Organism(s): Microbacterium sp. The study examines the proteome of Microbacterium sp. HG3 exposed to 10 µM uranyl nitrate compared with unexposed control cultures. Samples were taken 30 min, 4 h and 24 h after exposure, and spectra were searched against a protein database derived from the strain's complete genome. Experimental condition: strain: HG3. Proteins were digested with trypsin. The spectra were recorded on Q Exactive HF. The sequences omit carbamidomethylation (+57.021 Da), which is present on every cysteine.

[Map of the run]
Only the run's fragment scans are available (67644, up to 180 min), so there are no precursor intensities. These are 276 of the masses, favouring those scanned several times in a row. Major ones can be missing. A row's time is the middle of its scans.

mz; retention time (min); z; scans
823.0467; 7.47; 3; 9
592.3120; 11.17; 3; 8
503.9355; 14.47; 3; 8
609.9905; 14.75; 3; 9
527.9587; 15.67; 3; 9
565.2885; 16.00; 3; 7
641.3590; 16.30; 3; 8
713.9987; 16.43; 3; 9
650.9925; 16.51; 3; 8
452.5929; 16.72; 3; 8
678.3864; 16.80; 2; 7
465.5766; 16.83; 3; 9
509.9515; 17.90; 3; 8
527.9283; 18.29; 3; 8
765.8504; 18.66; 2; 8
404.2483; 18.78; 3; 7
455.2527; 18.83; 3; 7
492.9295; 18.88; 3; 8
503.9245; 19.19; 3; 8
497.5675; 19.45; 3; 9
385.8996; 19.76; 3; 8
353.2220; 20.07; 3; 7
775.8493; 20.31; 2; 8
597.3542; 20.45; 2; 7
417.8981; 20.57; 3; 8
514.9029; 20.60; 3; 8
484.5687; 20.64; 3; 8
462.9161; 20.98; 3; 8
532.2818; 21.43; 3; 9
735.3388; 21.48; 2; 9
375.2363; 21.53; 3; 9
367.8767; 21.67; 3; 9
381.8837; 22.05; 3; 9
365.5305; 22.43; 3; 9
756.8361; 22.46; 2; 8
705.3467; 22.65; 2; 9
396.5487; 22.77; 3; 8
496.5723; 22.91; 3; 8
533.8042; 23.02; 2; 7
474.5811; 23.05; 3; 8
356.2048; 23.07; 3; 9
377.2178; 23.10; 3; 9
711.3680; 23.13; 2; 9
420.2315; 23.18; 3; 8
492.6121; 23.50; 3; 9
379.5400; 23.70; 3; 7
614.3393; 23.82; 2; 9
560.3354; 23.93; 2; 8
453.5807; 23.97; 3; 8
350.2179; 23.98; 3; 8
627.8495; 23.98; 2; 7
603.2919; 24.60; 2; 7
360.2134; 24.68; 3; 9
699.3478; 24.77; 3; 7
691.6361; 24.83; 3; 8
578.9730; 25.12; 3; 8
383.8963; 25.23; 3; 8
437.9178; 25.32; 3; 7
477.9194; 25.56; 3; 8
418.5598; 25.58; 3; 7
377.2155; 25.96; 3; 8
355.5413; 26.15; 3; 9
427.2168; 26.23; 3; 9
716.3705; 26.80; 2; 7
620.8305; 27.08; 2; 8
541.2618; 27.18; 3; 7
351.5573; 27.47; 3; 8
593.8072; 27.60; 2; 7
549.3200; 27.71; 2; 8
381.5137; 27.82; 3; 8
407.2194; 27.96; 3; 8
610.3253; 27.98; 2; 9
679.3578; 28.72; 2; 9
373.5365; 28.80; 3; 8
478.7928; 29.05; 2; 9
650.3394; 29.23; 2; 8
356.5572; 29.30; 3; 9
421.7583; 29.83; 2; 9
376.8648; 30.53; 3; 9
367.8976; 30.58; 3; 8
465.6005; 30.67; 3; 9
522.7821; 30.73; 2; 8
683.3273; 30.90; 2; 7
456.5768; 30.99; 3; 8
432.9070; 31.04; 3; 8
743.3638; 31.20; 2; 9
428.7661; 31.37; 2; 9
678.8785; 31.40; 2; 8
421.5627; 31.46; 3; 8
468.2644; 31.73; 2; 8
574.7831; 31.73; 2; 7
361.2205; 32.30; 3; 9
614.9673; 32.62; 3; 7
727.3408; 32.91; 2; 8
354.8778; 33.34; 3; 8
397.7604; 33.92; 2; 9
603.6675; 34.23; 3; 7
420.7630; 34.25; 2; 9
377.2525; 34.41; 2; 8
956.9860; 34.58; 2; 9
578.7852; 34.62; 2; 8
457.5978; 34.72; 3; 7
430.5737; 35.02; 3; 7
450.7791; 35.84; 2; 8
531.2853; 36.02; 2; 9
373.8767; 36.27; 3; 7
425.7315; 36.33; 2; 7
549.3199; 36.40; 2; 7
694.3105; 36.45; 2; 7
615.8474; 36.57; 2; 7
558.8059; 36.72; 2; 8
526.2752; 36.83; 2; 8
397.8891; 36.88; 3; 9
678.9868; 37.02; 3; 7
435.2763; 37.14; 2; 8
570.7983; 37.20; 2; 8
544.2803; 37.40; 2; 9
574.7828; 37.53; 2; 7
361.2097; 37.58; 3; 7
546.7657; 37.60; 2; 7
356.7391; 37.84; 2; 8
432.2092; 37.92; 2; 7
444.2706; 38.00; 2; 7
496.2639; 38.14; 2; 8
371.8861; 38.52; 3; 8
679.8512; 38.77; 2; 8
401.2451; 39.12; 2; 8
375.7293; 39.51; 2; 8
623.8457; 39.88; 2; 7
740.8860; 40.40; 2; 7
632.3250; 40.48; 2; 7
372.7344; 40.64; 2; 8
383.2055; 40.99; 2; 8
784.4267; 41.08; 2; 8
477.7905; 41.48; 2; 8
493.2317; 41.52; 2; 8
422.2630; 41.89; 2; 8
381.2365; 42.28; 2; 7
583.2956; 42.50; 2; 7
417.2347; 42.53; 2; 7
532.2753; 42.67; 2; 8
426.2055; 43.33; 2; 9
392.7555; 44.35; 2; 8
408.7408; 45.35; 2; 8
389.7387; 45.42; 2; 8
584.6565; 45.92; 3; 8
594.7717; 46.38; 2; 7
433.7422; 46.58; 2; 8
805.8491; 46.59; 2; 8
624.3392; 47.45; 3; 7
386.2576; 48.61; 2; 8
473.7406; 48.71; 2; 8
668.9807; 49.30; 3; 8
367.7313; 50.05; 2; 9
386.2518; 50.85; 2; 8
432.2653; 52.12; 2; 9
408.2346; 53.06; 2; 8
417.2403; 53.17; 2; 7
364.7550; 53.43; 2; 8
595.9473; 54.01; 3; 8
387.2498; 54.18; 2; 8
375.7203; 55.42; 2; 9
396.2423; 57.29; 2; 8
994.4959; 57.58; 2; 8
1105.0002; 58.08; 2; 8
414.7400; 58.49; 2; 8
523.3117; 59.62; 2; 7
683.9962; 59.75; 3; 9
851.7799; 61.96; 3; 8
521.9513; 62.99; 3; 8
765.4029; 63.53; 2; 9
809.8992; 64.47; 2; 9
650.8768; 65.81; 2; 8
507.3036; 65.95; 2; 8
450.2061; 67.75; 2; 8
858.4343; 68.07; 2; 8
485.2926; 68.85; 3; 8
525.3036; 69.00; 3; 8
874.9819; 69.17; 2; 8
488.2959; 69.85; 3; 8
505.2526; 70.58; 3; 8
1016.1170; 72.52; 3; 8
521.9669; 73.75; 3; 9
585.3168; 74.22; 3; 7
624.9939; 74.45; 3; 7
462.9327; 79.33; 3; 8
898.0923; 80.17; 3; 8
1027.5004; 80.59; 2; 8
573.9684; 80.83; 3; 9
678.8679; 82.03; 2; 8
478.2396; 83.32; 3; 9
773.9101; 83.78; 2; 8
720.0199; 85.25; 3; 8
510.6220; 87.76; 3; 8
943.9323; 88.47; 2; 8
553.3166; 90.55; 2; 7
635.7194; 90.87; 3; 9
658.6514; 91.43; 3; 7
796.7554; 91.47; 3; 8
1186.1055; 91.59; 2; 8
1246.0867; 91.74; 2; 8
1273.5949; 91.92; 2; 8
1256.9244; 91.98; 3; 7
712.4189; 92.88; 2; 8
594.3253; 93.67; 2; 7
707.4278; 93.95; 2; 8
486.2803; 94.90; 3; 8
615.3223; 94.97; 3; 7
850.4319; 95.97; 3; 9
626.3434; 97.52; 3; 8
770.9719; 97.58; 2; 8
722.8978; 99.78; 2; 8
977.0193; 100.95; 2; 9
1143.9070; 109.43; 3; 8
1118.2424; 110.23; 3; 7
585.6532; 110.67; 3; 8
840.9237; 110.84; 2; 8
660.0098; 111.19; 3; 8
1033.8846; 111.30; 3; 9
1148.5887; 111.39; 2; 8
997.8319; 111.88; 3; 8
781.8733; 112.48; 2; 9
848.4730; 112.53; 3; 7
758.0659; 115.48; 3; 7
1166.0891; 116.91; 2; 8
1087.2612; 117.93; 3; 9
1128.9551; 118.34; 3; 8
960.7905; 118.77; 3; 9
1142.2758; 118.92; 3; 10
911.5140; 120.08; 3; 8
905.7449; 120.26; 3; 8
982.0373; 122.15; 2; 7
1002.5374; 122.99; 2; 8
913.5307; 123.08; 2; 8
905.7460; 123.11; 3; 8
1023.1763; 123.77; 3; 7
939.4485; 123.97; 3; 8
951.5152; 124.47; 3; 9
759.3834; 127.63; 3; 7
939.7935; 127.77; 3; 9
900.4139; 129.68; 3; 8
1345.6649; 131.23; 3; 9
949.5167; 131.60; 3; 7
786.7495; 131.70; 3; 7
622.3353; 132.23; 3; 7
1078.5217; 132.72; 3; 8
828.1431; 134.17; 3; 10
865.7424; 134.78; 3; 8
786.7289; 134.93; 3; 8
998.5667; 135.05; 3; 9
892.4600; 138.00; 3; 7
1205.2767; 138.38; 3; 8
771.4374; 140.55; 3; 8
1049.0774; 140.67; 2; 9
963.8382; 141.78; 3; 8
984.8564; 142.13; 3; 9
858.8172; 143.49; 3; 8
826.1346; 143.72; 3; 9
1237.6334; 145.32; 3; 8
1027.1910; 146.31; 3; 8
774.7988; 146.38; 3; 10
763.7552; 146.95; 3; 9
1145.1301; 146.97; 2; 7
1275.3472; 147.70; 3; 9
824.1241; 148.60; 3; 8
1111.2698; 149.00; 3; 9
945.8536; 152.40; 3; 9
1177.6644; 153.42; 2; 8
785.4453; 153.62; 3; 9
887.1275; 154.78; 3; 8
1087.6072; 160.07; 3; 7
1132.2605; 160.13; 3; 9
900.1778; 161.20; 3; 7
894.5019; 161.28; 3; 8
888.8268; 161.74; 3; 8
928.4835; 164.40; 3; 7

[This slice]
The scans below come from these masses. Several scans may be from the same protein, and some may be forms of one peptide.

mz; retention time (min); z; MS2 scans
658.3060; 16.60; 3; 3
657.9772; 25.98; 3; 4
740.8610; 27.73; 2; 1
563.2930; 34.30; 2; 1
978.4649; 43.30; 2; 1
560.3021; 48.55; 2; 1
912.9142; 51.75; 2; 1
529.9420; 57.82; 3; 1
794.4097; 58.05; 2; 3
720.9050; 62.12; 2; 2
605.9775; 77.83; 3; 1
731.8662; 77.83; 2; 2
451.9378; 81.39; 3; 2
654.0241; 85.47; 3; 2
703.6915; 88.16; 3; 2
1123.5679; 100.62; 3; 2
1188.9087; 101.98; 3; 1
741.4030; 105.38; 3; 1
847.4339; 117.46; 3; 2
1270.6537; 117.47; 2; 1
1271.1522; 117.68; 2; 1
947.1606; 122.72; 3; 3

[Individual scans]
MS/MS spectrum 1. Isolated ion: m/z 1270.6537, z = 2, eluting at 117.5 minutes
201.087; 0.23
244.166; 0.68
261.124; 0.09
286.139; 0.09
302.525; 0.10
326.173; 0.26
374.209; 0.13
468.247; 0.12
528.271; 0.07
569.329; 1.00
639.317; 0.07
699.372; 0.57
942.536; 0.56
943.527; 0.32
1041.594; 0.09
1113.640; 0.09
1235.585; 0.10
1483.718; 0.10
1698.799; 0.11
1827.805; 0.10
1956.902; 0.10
Annotation:
- 244.166: y2
- 569.329: y5
- 942.536: y8
- 1041.594: y9
- 201.087: b2
- 639.317: b7-H2O
- 261.124: int. PY
- 326.173: int. PID
- 374.209: int. PYL
- 699.372: int. PYLPID
Sequences that fit:
* AEAQGVTVDEIEWAVPYLPIDPK (prob. 0.60)

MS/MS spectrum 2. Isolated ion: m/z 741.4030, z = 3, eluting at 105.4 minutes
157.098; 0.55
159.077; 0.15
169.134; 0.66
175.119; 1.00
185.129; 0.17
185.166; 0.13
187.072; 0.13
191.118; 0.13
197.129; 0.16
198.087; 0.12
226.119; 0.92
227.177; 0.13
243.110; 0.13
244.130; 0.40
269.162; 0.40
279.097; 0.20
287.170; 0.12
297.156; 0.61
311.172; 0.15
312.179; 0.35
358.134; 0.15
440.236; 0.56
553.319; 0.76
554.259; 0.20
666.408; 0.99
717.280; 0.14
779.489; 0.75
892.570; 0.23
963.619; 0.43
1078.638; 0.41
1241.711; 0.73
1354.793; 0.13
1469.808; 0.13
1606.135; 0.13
Annotation:
- 175.119: y1
- 312.179: y2
- 440.236: y3
- 553.319: y4
- 666.408: y5
- 779.489: y6
- 892.570: y7
- 963.619: y8
- 1078.638: y9
- 1241.711: y10
- 1354.793: y11
- 1469.808: y12
- 157.098: b2
- 244.130: b3
- 226.119: b3-H2O
- 297.156: b4-H2O
- 159.077: int. SA
- 169.134: int. PV-CO
- 185.129: int. AL
- 187.072: int. DA
- 197.129: int. PV
- 227.177: int. LL
- 243.110: int. NQ
- 279.097: int. YD
- 311.172: int. PVN
- 358.134: int. NQD
- 554.259: int. PVNQD
Sequences that fit:
* VGSAPVNQDIYDALLLLQHR (prob. 0.99)
Protein: Amidophosphoribosyltransferase (purF, A0A4Y4B4J9, Microbacterium maritypicum)

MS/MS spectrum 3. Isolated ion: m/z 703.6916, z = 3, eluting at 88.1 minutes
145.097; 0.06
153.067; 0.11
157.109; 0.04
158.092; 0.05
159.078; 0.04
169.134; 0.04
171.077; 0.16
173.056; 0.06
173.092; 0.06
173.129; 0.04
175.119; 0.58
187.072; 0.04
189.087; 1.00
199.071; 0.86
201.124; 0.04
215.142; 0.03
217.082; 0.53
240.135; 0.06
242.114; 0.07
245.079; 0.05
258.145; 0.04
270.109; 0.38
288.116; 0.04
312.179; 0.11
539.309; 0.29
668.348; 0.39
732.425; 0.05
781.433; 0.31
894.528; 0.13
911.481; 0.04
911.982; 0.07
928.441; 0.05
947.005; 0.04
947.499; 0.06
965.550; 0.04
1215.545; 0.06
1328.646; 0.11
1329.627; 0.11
Annotation:
- 175.119: y1
- 312.179: y2
- 539.309: y4
- 668.348: y5
- 781.433: y6
- 894.528: y7
- 965.550: y8
- 911.481: y15 2+
- 947.005: y16 2+
- 217.082: b2
- 288.116: b3
- 1215.545: b11
- 1328.646: b12
- 157.109: y1-H2O
- 158.092: y1-NH3
- 199.071: b2-H2O
- 270.109: b3-H2O
- 189.087: a2
- 145.097: int. TA-CO
- 159.078: int. AD-CO
- 173.092: int. TA
- 187.072: int. AD
- 245.079: int. DE
- 911.982: y15 2+ isotope
- 947.499: y16 2+ isotope
Sequences that fit:
* DTADEDLLRDALLENLHR (prob. 0.99)

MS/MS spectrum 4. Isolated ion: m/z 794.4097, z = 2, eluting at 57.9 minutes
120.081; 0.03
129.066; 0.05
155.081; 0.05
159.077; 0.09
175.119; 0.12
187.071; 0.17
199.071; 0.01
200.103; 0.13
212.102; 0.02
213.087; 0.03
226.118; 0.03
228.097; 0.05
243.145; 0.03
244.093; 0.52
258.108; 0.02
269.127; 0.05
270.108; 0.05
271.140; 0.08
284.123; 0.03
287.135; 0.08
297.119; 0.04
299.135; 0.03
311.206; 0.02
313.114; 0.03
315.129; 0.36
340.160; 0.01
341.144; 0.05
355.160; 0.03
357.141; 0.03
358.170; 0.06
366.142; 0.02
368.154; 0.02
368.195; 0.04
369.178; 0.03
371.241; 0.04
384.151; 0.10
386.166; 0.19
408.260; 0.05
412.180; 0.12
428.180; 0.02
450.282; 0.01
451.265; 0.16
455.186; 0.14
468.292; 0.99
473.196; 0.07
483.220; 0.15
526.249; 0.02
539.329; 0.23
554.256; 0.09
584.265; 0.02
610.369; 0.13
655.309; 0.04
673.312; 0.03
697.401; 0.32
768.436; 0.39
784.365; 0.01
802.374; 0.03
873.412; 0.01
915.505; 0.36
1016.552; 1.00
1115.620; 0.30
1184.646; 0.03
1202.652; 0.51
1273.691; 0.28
Annotation:
- 175.119: y1
- 371.241: y3
- 468.292: y4
- 539.329: y5
- 610.369: y6
- 697.401: y7
- 768.436: y8
- 915.505: y9
- 1016.552: y10
- 1115.620: y11
- 1202.652: y12
- 1273.691: y13
- 187.071: b2
- 244.093: b3
- 315.129: b4
- 386.166: b5
- 473.196: b6
- 673.312: b8
- 450.282: y4-H2O
- 451.265: y4-NH3
- 1184.646: y12-H2O
- 297.119: b4-H2O
- 368.154: b5-H2O
- 455.186: b6-H2O
- 554.256: b7-H2O
- 655.309: b8-H2O
- 802.374: b9-H2O
- 873.412: b10-H2O
- 159.077: a2
- 287.135: a4
- 358.170: a5
- 129.066: int. AG
- 200.103: int. AGA
- 271.140: int. AGAA
- 120.081: immonium F
Sequences that fit:
* DAGAASVTFASAAPPVR (prob. 0.99)
Protein: Amidophosphoribosyltransferase (purF, A0A4Y4B4J9, Microbacterium maritypicum)

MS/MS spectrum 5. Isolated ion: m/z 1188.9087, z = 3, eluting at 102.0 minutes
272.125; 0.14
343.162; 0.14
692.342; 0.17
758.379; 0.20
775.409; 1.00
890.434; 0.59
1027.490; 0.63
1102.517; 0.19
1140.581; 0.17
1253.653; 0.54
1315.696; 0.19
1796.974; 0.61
Annotation:
- 775.409: y7
- 890.434: y8
- 1027.490: y9
- 1140.581: y10
- 1253.653: y11
- 1796.974: y16
- 758.379: y7-NH3
- 692.342: int. PFYVNA
Sequences that fit:
* GTASNEEEMQPFYVNAPYGIILIHN[+0.9840]GNLTNTR (prob. 0.60)
Protein: Amidophosphoribosyltransferase (purF, A0A4Y4B4J9, Microbacterium maritypicum), if the peptide is right

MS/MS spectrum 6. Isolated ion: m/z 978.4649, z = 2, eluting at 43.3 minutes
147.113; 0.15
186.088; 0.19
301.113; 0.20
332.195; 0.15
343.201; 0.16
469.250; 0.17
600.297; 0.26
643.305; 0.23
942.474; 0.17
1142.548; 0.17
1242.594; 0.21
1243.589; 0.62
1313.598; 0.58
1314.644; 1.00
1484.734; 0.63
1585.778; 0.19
Annotation:
- 147.113: y1
- 332.195: y3
- 469.250: y4
- 600.297: y5
- 1242.594: y12
- 186.088: b2
- 301.113: b3
- 643.305: b7
- 343.201: int. ATGI
Sequences that fit:
* GQDATGIATAEANGVMHNAK (prob. 0.90)
Protein: Amidophosphoribosyltransferase (purF, A0A4Y4B4J9, Microbacterium maritypicum)

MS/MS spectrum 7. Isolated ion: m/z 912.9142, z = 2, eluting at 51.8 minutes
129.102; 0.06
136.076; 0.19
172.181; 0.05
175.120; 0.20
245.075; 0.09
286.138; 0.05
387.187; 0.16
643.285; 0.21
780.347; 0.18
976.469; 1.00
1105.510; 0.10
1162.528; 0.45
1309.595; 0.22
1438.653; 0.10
Annotation:
- 175.120: y1
- 643.285: y5
- 780.347: y6
- 976.469: y8
- 1105.510: y9
- 1162.528: y10
- 1309.595: y11
- 1438.653: y12
- 387.187: b4
- 245.075: int. DE
- 286.138: int. GLD
- 136.076: immonium Y
Sequences that fit:
* TGLDEFGEPVHSSMYR (prob. 0.99)
Protein: Trimethylamine monooxygenase (PWF71_00465, A0AAJ5VBF2, Microbacterium maritypicum)

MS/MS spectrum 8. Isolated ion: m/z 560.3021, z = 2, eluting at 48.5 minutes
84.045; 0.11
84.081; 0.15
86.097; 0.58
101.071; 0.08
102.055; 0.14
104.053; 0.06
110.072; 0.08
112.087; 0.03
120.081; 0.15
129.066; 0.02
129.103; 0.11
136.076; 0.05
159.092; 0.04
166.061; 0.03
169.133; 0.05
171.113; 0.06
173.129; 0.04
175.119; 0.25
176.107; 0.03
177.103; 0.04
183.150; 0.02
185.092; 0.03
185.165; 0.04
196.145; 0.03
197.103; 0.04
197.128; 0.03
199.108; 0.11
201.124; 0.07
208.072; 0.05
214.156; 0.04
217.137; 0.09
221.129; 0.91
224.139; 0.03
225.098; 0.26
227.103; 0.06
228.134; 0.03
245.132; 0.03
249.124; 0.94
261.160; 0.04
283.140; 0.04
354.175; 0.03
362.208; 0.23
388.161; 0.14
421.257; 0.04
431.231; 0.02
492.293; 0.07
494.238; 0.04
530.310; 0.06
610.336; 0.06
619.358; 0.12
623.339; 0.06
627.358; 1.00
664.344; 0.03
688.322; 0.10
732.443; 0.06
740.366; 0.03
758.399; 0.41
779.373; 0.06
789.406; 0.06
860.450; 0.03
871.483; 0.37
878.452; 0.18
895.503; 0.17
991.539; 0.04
Annotation:
- 175.119: y1
- 530.310: y5
- 627.358: y6
- 758.399: y7
- 871.483: y8
- 249.124: b2
- 362.208: b3
- 610.336: y6-NH3
- 221.129: a2
- 171.113: int. AV
- 217.137: int. IM-CO
- 245.132: int. IM
- 261.160: int. FI
- 283.140: int. PGQ
- 354.175: int. PGQA
- 84.045: immonium Q-NH3
- 86.097: immonium L/I
- 101.071: immonium Q
- 104.053: immonium M
- 112.087: immonium R-NH3
- 120.081: immonium F
Sequences that fit:
* TFIMPGQAVR (prob. 0.99)
Protein: Amidophosphoribosyltransferase (purF, A0A4Y4B4J9, Microbacterium maritypicum)

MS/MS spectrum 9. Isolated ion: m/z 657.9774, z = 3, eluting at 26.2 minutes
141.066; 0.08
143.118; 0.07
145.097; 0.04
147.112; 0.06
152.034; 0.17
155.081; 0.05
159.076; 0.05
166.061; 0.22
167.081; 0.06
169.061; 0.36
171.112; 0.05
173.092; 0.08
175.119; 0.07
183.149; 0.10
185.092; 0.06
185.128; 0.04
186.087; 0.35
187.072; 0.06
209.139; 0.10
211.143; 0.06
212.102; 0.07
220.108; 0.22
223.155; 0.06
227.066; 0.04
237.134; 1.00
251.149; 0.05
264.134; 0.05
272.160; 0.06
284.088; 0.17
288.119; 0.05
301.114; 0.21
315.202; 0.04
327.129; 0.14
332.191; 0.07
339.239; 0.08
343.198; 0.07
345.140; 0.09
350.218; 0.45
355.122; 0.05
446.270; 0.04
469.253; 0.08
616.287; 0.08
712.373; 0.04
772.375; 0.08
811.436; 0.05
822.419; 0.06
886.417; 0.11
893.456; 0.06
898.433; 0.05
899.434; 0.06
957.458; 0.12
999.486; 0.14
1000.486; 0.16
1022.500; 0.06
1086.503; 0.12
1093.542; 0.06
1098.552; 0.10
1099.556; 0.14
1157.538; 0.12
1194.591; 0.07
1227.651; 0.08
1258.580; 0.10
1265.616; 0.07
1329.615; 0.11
Against scan 6, the neutral mass is about 16.00 Da heavier. The peaks in common include that scan's b2, b3, y1, y3 and y4. Shifted by that mass: scan 6's y5 to 616.287, y12 to 1258.580.
Annotation:
- 147.112: y1
- 332.191: y3
- 469.253: y4
- 616.287: y5
- 772.375: y7
- 957.458: y9
- 1157.538: y11
- 1258.580: y12
- 1329.615: y13
- 186.087: b2
- 301.114: b3
- 886.417: b10
- 1086.503: b12
- 822.419: y8-CH4SO
- 893.456: y9-CH4SO
- 1022.500: y10-CH4SO
- 1093.542: y11-CH4SO
- 1194.591: y12-CH4SO
- 1265.616: y13-CH4SO
- 169.061: b2-NH3
- 284.088: b3-NH3
- 355.122: b4-NH3
- 272.160: int. TGI
- 288.119: int. DAT
- 343.198: int. ATGI
- 345.140: int. DATG
Sequences that fit:
* GQDATGIATAEANGVM[+15.9949]HNAK (prob. 0.99)
Protein: Amidophosphoribosyltransferase (purF, A0A4Y4B4J9, Microbacterium maritypicum)
Probably mixed in: VHIPSPIKVTGEHEATVR [z=3] - y1 175.119, b2 237.134, b3 350.218, y4 446.270, y6 712.373, y8 898.433, y9 999.486, y10 1098.552

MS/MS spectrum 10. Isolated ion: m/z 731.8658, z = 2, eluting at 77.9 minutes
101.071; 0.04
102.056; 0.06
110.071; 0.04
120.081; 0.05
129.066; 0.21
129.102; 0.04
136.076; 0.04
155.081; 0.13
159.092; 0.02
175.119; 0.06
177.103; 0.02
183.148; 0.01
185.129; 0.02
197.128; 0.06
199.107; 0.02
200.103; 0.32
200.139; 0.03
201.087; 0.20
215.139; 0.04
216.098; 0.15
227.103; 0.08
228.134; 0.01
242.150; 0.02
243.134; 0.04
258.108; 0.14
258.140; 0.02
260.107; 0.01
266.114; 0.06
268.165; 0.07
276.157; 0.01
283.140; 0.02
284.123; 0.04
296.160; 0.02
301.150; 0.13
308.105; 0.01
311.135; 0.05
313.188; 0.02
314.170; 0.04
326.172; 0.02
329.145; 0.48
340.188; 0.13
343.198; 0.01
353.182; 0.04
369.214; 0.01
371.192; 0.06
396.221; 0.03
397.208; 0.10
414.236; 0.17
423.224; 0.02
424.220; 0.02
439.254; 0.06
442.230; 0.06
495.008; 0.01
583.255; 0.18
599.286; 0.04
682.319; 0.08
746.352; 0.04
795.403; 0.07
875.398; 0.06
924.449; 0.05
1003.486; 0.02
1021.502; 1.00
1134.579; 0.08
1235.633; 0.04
Annotation:
- 276.157: y2
- 423.224: y3
- 583.255: y4
- 682.319: y5
- 795.403: y6
- 924.449: y7
- 1021.502: y8
- 1134.579: y9
- 129.066: b2
- 200.103: b3
- 329.145: b4
- 442.230: b5
- 129.102: y1-H2O
- 1003.486: y8-H2O
- 311.135: b4-H2O
- 424.220: b5-H2O
- 101.071: a2
- 301.150: a4
- 414.236: a5
- 199.107: int. PE-CO
- 201.087: int. AE
- 215.139: int. EI-CO
- 227.103: int. PE
- 243.134: int. EI
- 258.108: int. GAE
- 260.107: int. VC
- 296.160: int. AEI-H2O
- 308.105: int. CF
- 314.170: int. AEI
- 340.188: int. EIP
- 371.192: int. GAEI
- 439.254: int. PELV
- 599.286: int. PELVC
- 746.352: int. PELVCF
- 102.056: immonium E
- 120.081: immonium F
Sequences that fit:
* AGAEIPELVCFEK (prob. 0.99)
Protein: Trimethylamine monooxygenase (PWF71_00465, A0AAJ5VBF2, Microbacterium maritypicum)

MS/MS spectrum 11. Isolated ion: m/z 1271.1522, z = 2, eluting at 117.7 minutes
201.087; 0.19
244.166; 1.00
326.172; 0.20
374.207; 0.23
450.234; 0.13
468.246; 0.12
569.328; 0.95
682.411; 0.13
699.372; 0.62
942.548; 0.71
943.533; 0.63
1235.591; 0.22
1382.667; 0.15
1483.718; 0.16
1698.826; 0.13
Annotation:
- 244.166: y2
- 569.328: y5
- 682.411: y6
- 942.548: y8
- 201.087: b2
- 326.172: int. PID
- 374.207: int. PYL
- 699.372: int. PYLPID
Sequences that fit:
* AEAQGVTVDEIEWAVPYLPIDPK picked at isotope +1 (prob. 0.60)

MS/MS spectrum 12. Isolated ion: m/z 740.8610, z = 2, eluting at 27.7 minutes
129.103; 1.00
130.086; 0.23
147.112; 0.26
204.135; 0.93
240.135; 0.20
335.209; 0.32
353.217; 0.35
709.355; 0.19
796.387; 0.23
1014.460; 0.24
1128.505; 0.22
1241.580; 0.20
Annotation:
- 147.112: y1
- 204.135: y2
- 709.355: y6
- 796.387: y7
- 1014.460: y9
- 1128.505: y10
- 1241.580: y11
- 240.135: b2
- 353.217: b3
- 129.103: y1-H2O
- 130.086: y1-NH3
- 335.209: b3-H2O
Sequences that fit:
* [-17.0265]-QKLNAM[+15.9949]STEFQGK (prob. 0.99)
Protein: Amidophosphoribosyltransferase (purF, A0A4Y4B4J9, Microbacterium maritypicum)

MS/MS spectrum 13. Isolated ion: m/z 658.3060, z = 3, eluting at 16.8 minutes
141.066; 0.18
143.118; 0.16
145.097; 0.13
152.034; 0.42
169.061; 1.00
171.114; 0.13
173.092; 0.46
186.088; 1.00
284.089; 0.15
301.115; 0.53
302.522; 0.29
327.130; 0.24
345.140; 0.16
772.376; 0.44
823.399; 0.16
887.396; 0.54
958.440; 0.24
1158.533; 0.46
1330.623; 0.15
Against scan 9, the neutral mass is about 0.99 Da heavier. Recurring here: scan 9's b2, b3 and y7. Moved by the same mass: that scan's y9 to 958.440, y11 to 1158.533, y13 to 1330.623.
Annotation:
- 772.376: y7
- 887.396: y8
- 958.440: y9
- 1158.533: y11
- 1330.623: y13
- 186.088: b2
- 301.115: b3
- 169.061: b2-NH3
- 284.089: b3-NH3
- 143.118: int. GI-CO
- 145.097: int. AT-CO
- 171.114: int. GI
- 173.092: int. AT
- 345.140: int. DATG
Sequences that fit:
* GQDATGIATAEAN[+0.9840]GVM[+15.9949]HNAK (prob. 0.90)
Protein: Amidophosphoribosyltransferase (purF, A0A4Y4B4J9, Microbacterium maritypicum)

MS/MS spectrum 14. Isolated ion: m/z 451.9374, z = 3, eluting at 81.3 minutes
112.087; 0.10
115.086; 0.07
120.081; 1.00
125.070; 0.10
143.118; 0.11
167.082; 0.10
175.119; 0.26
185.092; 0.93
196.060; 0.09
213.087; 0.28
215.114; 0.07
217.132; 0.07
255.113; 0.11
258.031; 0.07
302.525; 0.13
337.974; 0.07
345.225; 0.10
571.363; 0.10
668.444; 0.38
Annotation:
- 175.119: y1
- 345.225: y3
- 668.444: y6
- 571.363: y10 2+
- 213.087: b2
- 215.114: y2-NH3
- 185.092: a2
- 112.087: immonium R-NH3
- 120.081: immonium F
Sequences that fit:
* DPFGIRPLILGR (prob. 0.90)
Protein: Amidophosphoribosyltransferase (purF, A0A4Y4B4J9, Microbacterium maritypicum)

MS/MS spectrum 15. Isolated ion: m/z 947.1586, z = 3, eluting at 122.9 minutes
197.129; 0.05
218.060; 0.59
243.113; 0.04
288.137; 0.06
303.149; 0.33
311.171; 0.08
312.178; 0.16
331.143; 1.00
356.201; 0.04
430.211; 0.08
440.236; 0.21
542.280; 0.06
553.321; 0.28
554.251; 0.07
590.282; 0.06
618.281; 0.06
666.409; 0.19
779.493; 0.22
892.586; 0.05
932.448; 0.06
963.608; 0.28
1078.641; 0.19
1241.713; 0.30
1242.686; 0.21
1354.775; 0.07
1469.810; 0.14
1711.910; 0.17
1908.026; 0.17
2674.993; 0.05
Compared with scan 2, the neutral mass is about 617.27 Da heavier. Shared peaks include scan 2's y5, y6, y7, y8, y9, y10, y11 and y12.
Annotation:
- 312.178: y2
- 440.236: y3
- 553.321: y4
- 666.409: y5
- 779.493: y6
- 892.586: y7
- 963.608: y8
- 1078.641: y9
- 1241.713: y10
- 1354.775: y11
- 1469.810: y12
- 1711.910: y14
- 1908.026: y16
- 218.060: b2
- 331.143: b3
- 430.211: b4
- 618.281: b6
- 932.448: b10
- 303.149: a3
- 590.282: a6
- 197.129: int. PV
- 288.137: int. VGM
- 311.171: int. PVN
Sequences that fit:
* CGIVGMVGSAPVNQDIYDALLLLQHR (prob. 0.90)
* CGIVGM[+15.9949]VGAAPVNQDIYDALLLLQHR (prob. 0.10)
The fragments do not clearly separate these candidates.
Protein: Amidophosphoribosyltransferase (purF, A0A4Y4B4J9, Microbacterium maritypicum)

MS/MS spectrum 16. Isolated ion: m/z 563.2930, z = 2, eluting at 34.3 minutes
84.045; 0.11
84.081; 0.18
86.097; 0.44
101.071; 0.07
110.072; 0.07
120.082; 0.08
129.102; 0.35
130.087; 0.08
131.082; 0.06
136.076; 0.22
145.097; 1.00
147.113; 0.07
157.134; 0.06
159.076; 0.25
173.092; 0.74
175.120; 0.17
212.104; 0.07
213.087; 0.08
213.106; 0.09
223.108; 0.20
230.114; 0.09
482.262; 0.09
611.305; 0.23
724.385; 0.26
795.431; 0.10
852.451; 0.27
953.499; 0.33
Annotation:
- 147.113: y1
- 482.262: y4
- 611.305: y5
- 724.385: y6
- 795.431: y7
- 852.451: y8
- 953.499: y9
- 173.092: b2
- 129.102: y1-H2O
- 130.087: y1-NH3
- 145.097: a2
- 131.082: int. TG-CO
- 159.076: int. TG
- 212.104: int. ATG-H2O
- 230.114: int. ATG
- 84.045: immonium E-H2O
- 84.081: immonium K-NH3
- 86.097: immonium L/I
- 120.082: immonium F
Sequences that fit:
* TATGALETSFK (prob. 0.99)

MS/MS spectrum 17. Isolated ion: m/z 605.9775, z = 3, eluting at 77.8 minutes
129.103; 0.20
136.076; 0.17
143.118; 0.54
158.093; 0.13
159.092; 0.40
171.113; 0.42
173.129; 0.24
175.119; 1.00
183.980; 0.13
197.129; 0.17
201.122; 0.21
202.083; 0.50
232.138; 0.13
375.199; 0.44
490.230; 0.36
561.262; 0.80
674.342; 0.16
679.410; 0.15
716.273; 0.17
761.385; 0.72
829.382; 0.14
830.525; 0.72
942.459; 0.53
Annotation:
- 175.119: y1
- 375.199: y3
- 490.230: y4
- 561.262: y5
- 674.342: y6
- 761.385: y7
- 716.273: b6
- 829.382: b7
- 942.459: b8
- 158.093: y1-NH3
- 173.129: int. LS-CO
- 201.122: int. LS
Sequences that fit:
* EGEERDILLSLADAER (prob. 0.99)

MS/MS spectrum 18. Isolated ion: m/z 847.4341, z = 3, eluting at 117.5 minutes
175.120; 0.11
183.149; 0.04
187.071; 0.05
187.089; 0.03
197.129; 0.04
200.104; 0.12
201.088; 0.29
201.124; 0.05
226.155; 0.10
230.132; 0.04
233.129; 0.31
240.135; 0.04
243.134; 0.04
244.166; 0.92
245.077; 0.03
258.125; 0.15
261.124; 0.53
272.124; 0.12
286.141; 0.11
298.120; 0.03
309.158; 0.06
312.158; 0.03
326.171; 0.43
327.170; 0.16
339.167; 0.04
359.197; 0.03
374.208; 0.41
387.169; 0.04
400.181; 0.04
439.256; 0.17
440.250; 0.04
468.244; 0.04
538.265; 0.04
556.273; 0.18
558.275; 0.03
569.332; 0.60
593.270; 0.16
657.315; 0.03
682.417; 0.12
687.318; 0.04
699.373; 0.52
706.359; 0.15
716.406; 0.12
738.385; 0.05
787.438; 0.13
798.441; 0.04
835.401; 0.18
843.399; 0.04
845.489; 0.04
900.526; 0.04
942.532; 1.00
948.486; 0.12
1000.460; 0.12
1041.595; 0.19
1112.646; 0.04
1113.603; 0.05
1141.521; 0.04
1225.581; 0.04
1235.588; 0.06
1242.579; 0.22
Annotation:
- 244.166: y2
- 359.197: y3
- 569.332: y5
- 682.417: y6
- 845.489: y7
- 942.532: y8
- 1041.595: y9
- 1112.646: y10
- 201.088: b2
- 272.124: b3
- 400.181: b4
- 556.273: b6
- 657.315: b7
- 1000.460: b10
- 1242.579: b12
- 226.155: y2-H2O
- 538.265: b6-H2O
- 738.385: b8-H2O
- 1225.581: b12-NH3
- 197.129: int. VP
- 200.104: int. AQ
- 201.124: int. VT
- 230.132: int. WA-CO
- 233.129: int. PY-CO
- 243.134: int. EI
- 245.077: int. DE
- 258.125: int. WA
- 261.124: int. PY
- 326.171: int. PID
- 374.208: int. PYL
- 387.169: int. EWA
- 439.256: int. LPID
- 699.373: int. PYLPID
Sequences that fit:
* AEAQGVTVDEIEWAVPYLPIDPK (prob. 0.99)
Probably mixed in: EGVVTVEESQTFGTELELTEGMR [z=3] - y1 175.120, b2 187.071, b3 286.141, y5 593.270, y6 706.359, y7 835.401, y8 948.486, y11 1235.588

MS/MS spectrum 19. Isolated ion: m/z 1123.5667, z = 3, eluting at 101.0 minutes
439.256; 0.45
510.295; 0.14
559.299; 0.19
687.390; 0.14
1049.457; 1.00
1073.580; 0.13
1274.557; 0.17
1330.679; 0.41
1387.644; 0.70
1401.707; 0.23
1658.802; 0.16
Annotation:
- 559.299: y4
- 687.390: y5
- 1073.580: y9
- 1330.679: y12
- 1401.707: y13
- 1658.802: y16
- 1049.457: b10
- 1274.557: b12
- 1387.644: b13
- 439.256: int. PLLD
Sequences that fit:
* [+42.0106]-STPEHSGPDVPQLPLLDAAAADAATDVKPTWR (prob. 0.90)

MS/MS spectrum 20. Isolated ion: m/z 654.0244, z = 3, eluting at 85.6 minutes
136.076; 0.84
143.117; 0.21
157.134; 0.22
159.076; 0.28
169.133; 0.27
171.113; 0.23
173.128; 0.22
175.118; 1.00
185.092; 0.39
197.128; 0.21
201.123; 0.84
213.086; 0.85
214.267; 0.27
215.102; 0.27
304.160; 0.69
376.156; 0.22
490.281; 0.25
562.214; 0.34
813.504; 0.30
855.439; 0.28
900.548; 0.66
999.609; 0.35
Annotation:
- 175.118: y1
- 490.281: y4
- 813.504: y7
- 900.548: y8
- 999.609: y9
- 159.076: b2
- 185.092: int. SP
- 213.086: int. PD
- 562.214: int. PDYAD
- 136.076: immonium Y
Sequences that fit:
* ASPDYADIKVSPLLIMAR (prob. 0.90)

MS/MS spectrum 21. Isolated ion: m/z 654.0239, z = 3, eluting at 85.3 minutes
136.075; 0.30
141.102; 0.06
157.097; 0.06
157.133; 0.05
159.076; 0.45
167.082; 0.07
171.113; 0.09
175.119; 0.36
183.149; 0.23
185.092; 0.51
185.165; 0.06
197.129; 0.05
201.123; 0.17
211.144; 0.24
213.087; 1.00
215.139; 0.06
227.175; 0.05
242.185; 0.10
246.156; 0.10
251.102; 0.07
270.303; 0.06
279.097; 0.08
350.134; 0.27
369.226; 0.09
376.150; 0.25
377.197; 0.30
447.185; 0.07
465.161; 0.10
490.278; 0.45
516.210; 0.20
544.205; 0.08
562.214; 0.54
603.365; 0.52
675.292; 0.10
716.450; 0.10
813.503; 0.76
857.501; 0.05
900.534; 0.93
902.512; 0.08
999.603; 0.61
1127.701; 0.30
The same precursor as scan 20 and at about the same time. The peaks in common include scan 20's b2, y1, y4, y7, y8 and y9.
Annotation:
- 175.119: y1
- 246.156: y2
- 377.197: y3
- 490.278: y4
- 603.365: y5
- 716.450: y6
- 813.503: y7
- 900.534: y8
- 999.603: y9
- 1127.701: y10
- 159.076: b2
- 516.210: b5-H2O
- 157.097: int. SP-CO
- 167.082: int. SP-H2O
- 183.149: int. PL-CO
- 185.092: int. SP
- 211.144: int. PL
- 213.087: int. PD
- 227.175: int. LL
- 242.185: int. IK
- 251.102: int. DY-CO
- 279.097: int. DY
- 350.134: int. DYA
- 376.150: int. PDY
- 447.185: int. PDYA
- 465.161: int. DYAD
- 562.214: int. PDYAD
- 136.075: immonium Y
Sequences that fit:
* ASPDYADIKVSPLLIMAR (prob. 0.99)

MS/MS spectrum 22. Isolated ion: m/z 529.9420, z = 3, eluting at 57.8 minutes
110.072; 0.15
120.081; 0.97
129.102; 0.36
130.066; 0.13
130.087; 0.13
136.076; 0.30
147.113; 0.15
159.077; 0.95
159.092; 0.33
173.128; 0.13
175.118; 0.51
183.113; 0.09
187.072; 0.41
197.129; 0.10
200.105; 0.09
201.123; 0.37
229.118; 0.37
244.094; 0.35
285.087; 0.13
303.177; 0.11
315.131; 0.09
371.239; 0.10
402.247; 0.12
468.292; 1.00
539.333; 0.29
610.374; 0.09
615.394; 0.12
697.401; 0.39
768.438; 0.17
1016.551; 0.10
The same neutral mass as scan 4, at another charge and at about the same time. The peaks in common include scan 4's y1, y3, y4, y5, y6, y7, y8 and y10.
Annotation:
- 175.118: y1
- 371.239: y3
- 468.292: y4
- 539.333: y5
- 610.374: y6
- 697.401: y7
- 768.438: y8
- 1016.551: y10
- 187.072: b2
- 244.094: b3
- 315.131: b4
- 159.077: a2
- 173.128: int. VT-CO
- 183.113: int. VT-H2O
- 197.129: int. PV
- 200.105: int. AGA
- 201.123: int. VT
- 120.081: immonium F
Sequences that fit:
* DAGAASVTFASAAPPVR (prob. 0.99)
Protein: Amidophosphoribosyltransferase (purF, A0A4Y4B4J9, Microbacterium maritypicum)

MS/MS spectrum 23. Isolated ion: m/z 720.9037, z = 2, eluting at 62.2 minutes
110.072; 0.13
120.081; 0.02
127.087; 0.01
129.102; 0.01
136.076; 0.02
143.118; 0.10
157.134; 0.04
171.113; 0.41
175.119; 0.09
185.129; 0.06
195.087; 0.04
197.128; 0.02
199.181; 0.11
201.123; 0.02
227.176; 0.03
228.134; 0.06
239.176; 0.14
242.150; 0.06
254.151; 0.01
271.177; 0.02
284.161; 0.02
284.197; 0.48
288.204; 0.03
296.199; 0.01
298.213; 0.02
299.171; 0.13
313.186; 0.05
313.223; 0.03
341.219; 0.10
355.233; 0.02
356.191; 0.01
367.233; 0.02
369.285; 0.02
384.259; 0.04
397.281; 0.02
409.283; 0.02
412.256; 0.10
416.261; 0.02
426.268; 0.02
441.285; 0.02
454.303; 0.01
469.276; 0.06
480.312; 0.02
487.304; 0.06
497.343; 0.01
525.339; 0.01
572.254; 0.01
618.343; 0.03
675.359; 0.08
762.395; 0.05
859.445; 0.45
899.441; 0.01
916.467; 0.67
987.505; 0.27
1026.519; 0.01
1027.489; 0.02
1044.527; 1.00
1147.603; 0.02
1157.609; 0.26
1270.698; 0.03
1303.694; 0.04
Annotation:
- 175.119: y1
- 288.204: y2
- 416.261: y3
- 487.304: y4
- 618.343: y5
- 675.359: y6
- 762.395: y7
- 859.445: y8
- 916.467: y9
- 987.505: y10
- 1044.527: y11
- 1157.609: y12
- 1270.698: y13
- 171.113: b2
- 284.197: b3
- 397.281: b4
- 454.303: b5
- 525.339: b6
- 271.177: y2-NH3
- 899.441: y9-NH3
- 1026.519: y11-H2O
- 143.118: a2
- 369.285: a4
- 497.343: a6
- 157.134: int. AI-CO
- 185.129: int. AI
- 199.181: int. II-CO
- 227.176: int. II
- 242.150: int. QL
- 298.213: int. AII
- 299.171: int. IGAG
- 313.186: int. AQL
- 355.233: int. AIIG
- 572.254: int. PSGMAQ
Sequences that fit:
* VAIIGAGPSGMAQLR (prob. 0.99)
Protein: Trimethylamine monooxygenase (PWF71_00465, A0AAJ5VBF2, Microbacterium maritypicum)

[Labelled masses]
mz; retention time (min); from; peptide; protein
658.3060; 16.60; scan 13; GQDATGIATAEAN[+0.9840]GVM[+15.9949]HNAK; purF
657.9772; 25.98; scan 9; GQDATGIATAEANGVM[+15.9949]HNAK; purF
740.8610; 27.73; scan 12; [-17.0265]-QKLNAM[+15.9949]STEFQGK; purF
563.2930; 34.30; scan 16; TATGALETSFK; -
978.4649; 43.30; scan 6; GQDATGIATAEANGVMHNAK; purF
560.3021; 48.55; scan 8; TFIMPGQAVR; purF
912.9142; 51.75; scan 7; TGLDEFGEPVHSSMYR; Trimethylamine monooxygenase (A0AAJ5VBF2)
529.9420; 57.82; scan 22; DAGAASVTFASAAPPVR; purF
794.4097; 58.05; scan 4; DAGAASVTFASAAPPVR; purF
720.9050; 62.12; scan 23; VAIIGAGPSGMAQLR; Trimethylamine monooxygenase (A0AAJ5VBF2)
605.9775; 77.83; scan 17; EGEERDILLSLADAER; -
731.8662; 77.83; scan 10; AGAEIPELVCFEK; Trimethylamine monooxygenase (A0AAJ5VBF2)
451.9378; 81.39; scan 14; DPFGIRPLILGR; purF
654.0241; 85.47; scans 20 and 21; ASPDYADIKVSPLLIMAR; -
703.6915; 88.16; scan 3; DTADEDLLRDALLENLHR; -
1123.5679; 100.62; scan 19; [+42.0106]-STPEHSGPDVPQLPLLDAAAADAATDVKPTWR; -
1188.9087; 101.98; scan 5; GTASNEEEMQPFYVNAPYGIILIHN[+0.9840]GNLTNTR (uncertain); purF, if the peptide is right
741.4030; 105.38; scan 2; VGSAPVNQDIYDALLLLQHR; purF
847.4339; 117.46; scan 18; AEAQGVTVDEIEWAVPYLPIDPK; -
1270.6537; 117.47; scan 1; AEAQGVTVDEIEWAVPYLPIDPK (uncertain); -
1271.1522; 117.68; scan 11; AEAQGVTVDEIEWAVPYLPIDPK picked at isotope +1 (uncertain); -
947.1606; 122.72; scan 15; CGIVGMVGSAPVNQDIYDALLLLQHR; purF

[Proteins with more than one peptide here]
- Scans 2, 4, 6, 8, 9, 12, 13, 14, 15 and 22: 7 peptides of Amidophosphoribosyltransferase (purF, A0A4Y4B4J9, Microbacterium maritypicum). These scans cover residues 2-47, 186-197, 340-349, 355-367 and 391-407 of its 490 residues. Scan 5 may belong here too.
- Scans 7, 10 and 23: 3 peptides of Trimethylamine monooxygenase (PWF71_00465, A0AAJ5VBF2, Microbacterium maritypicum). These scans cover residues 7-21, 29-41 and 55-70 of its 474 residues.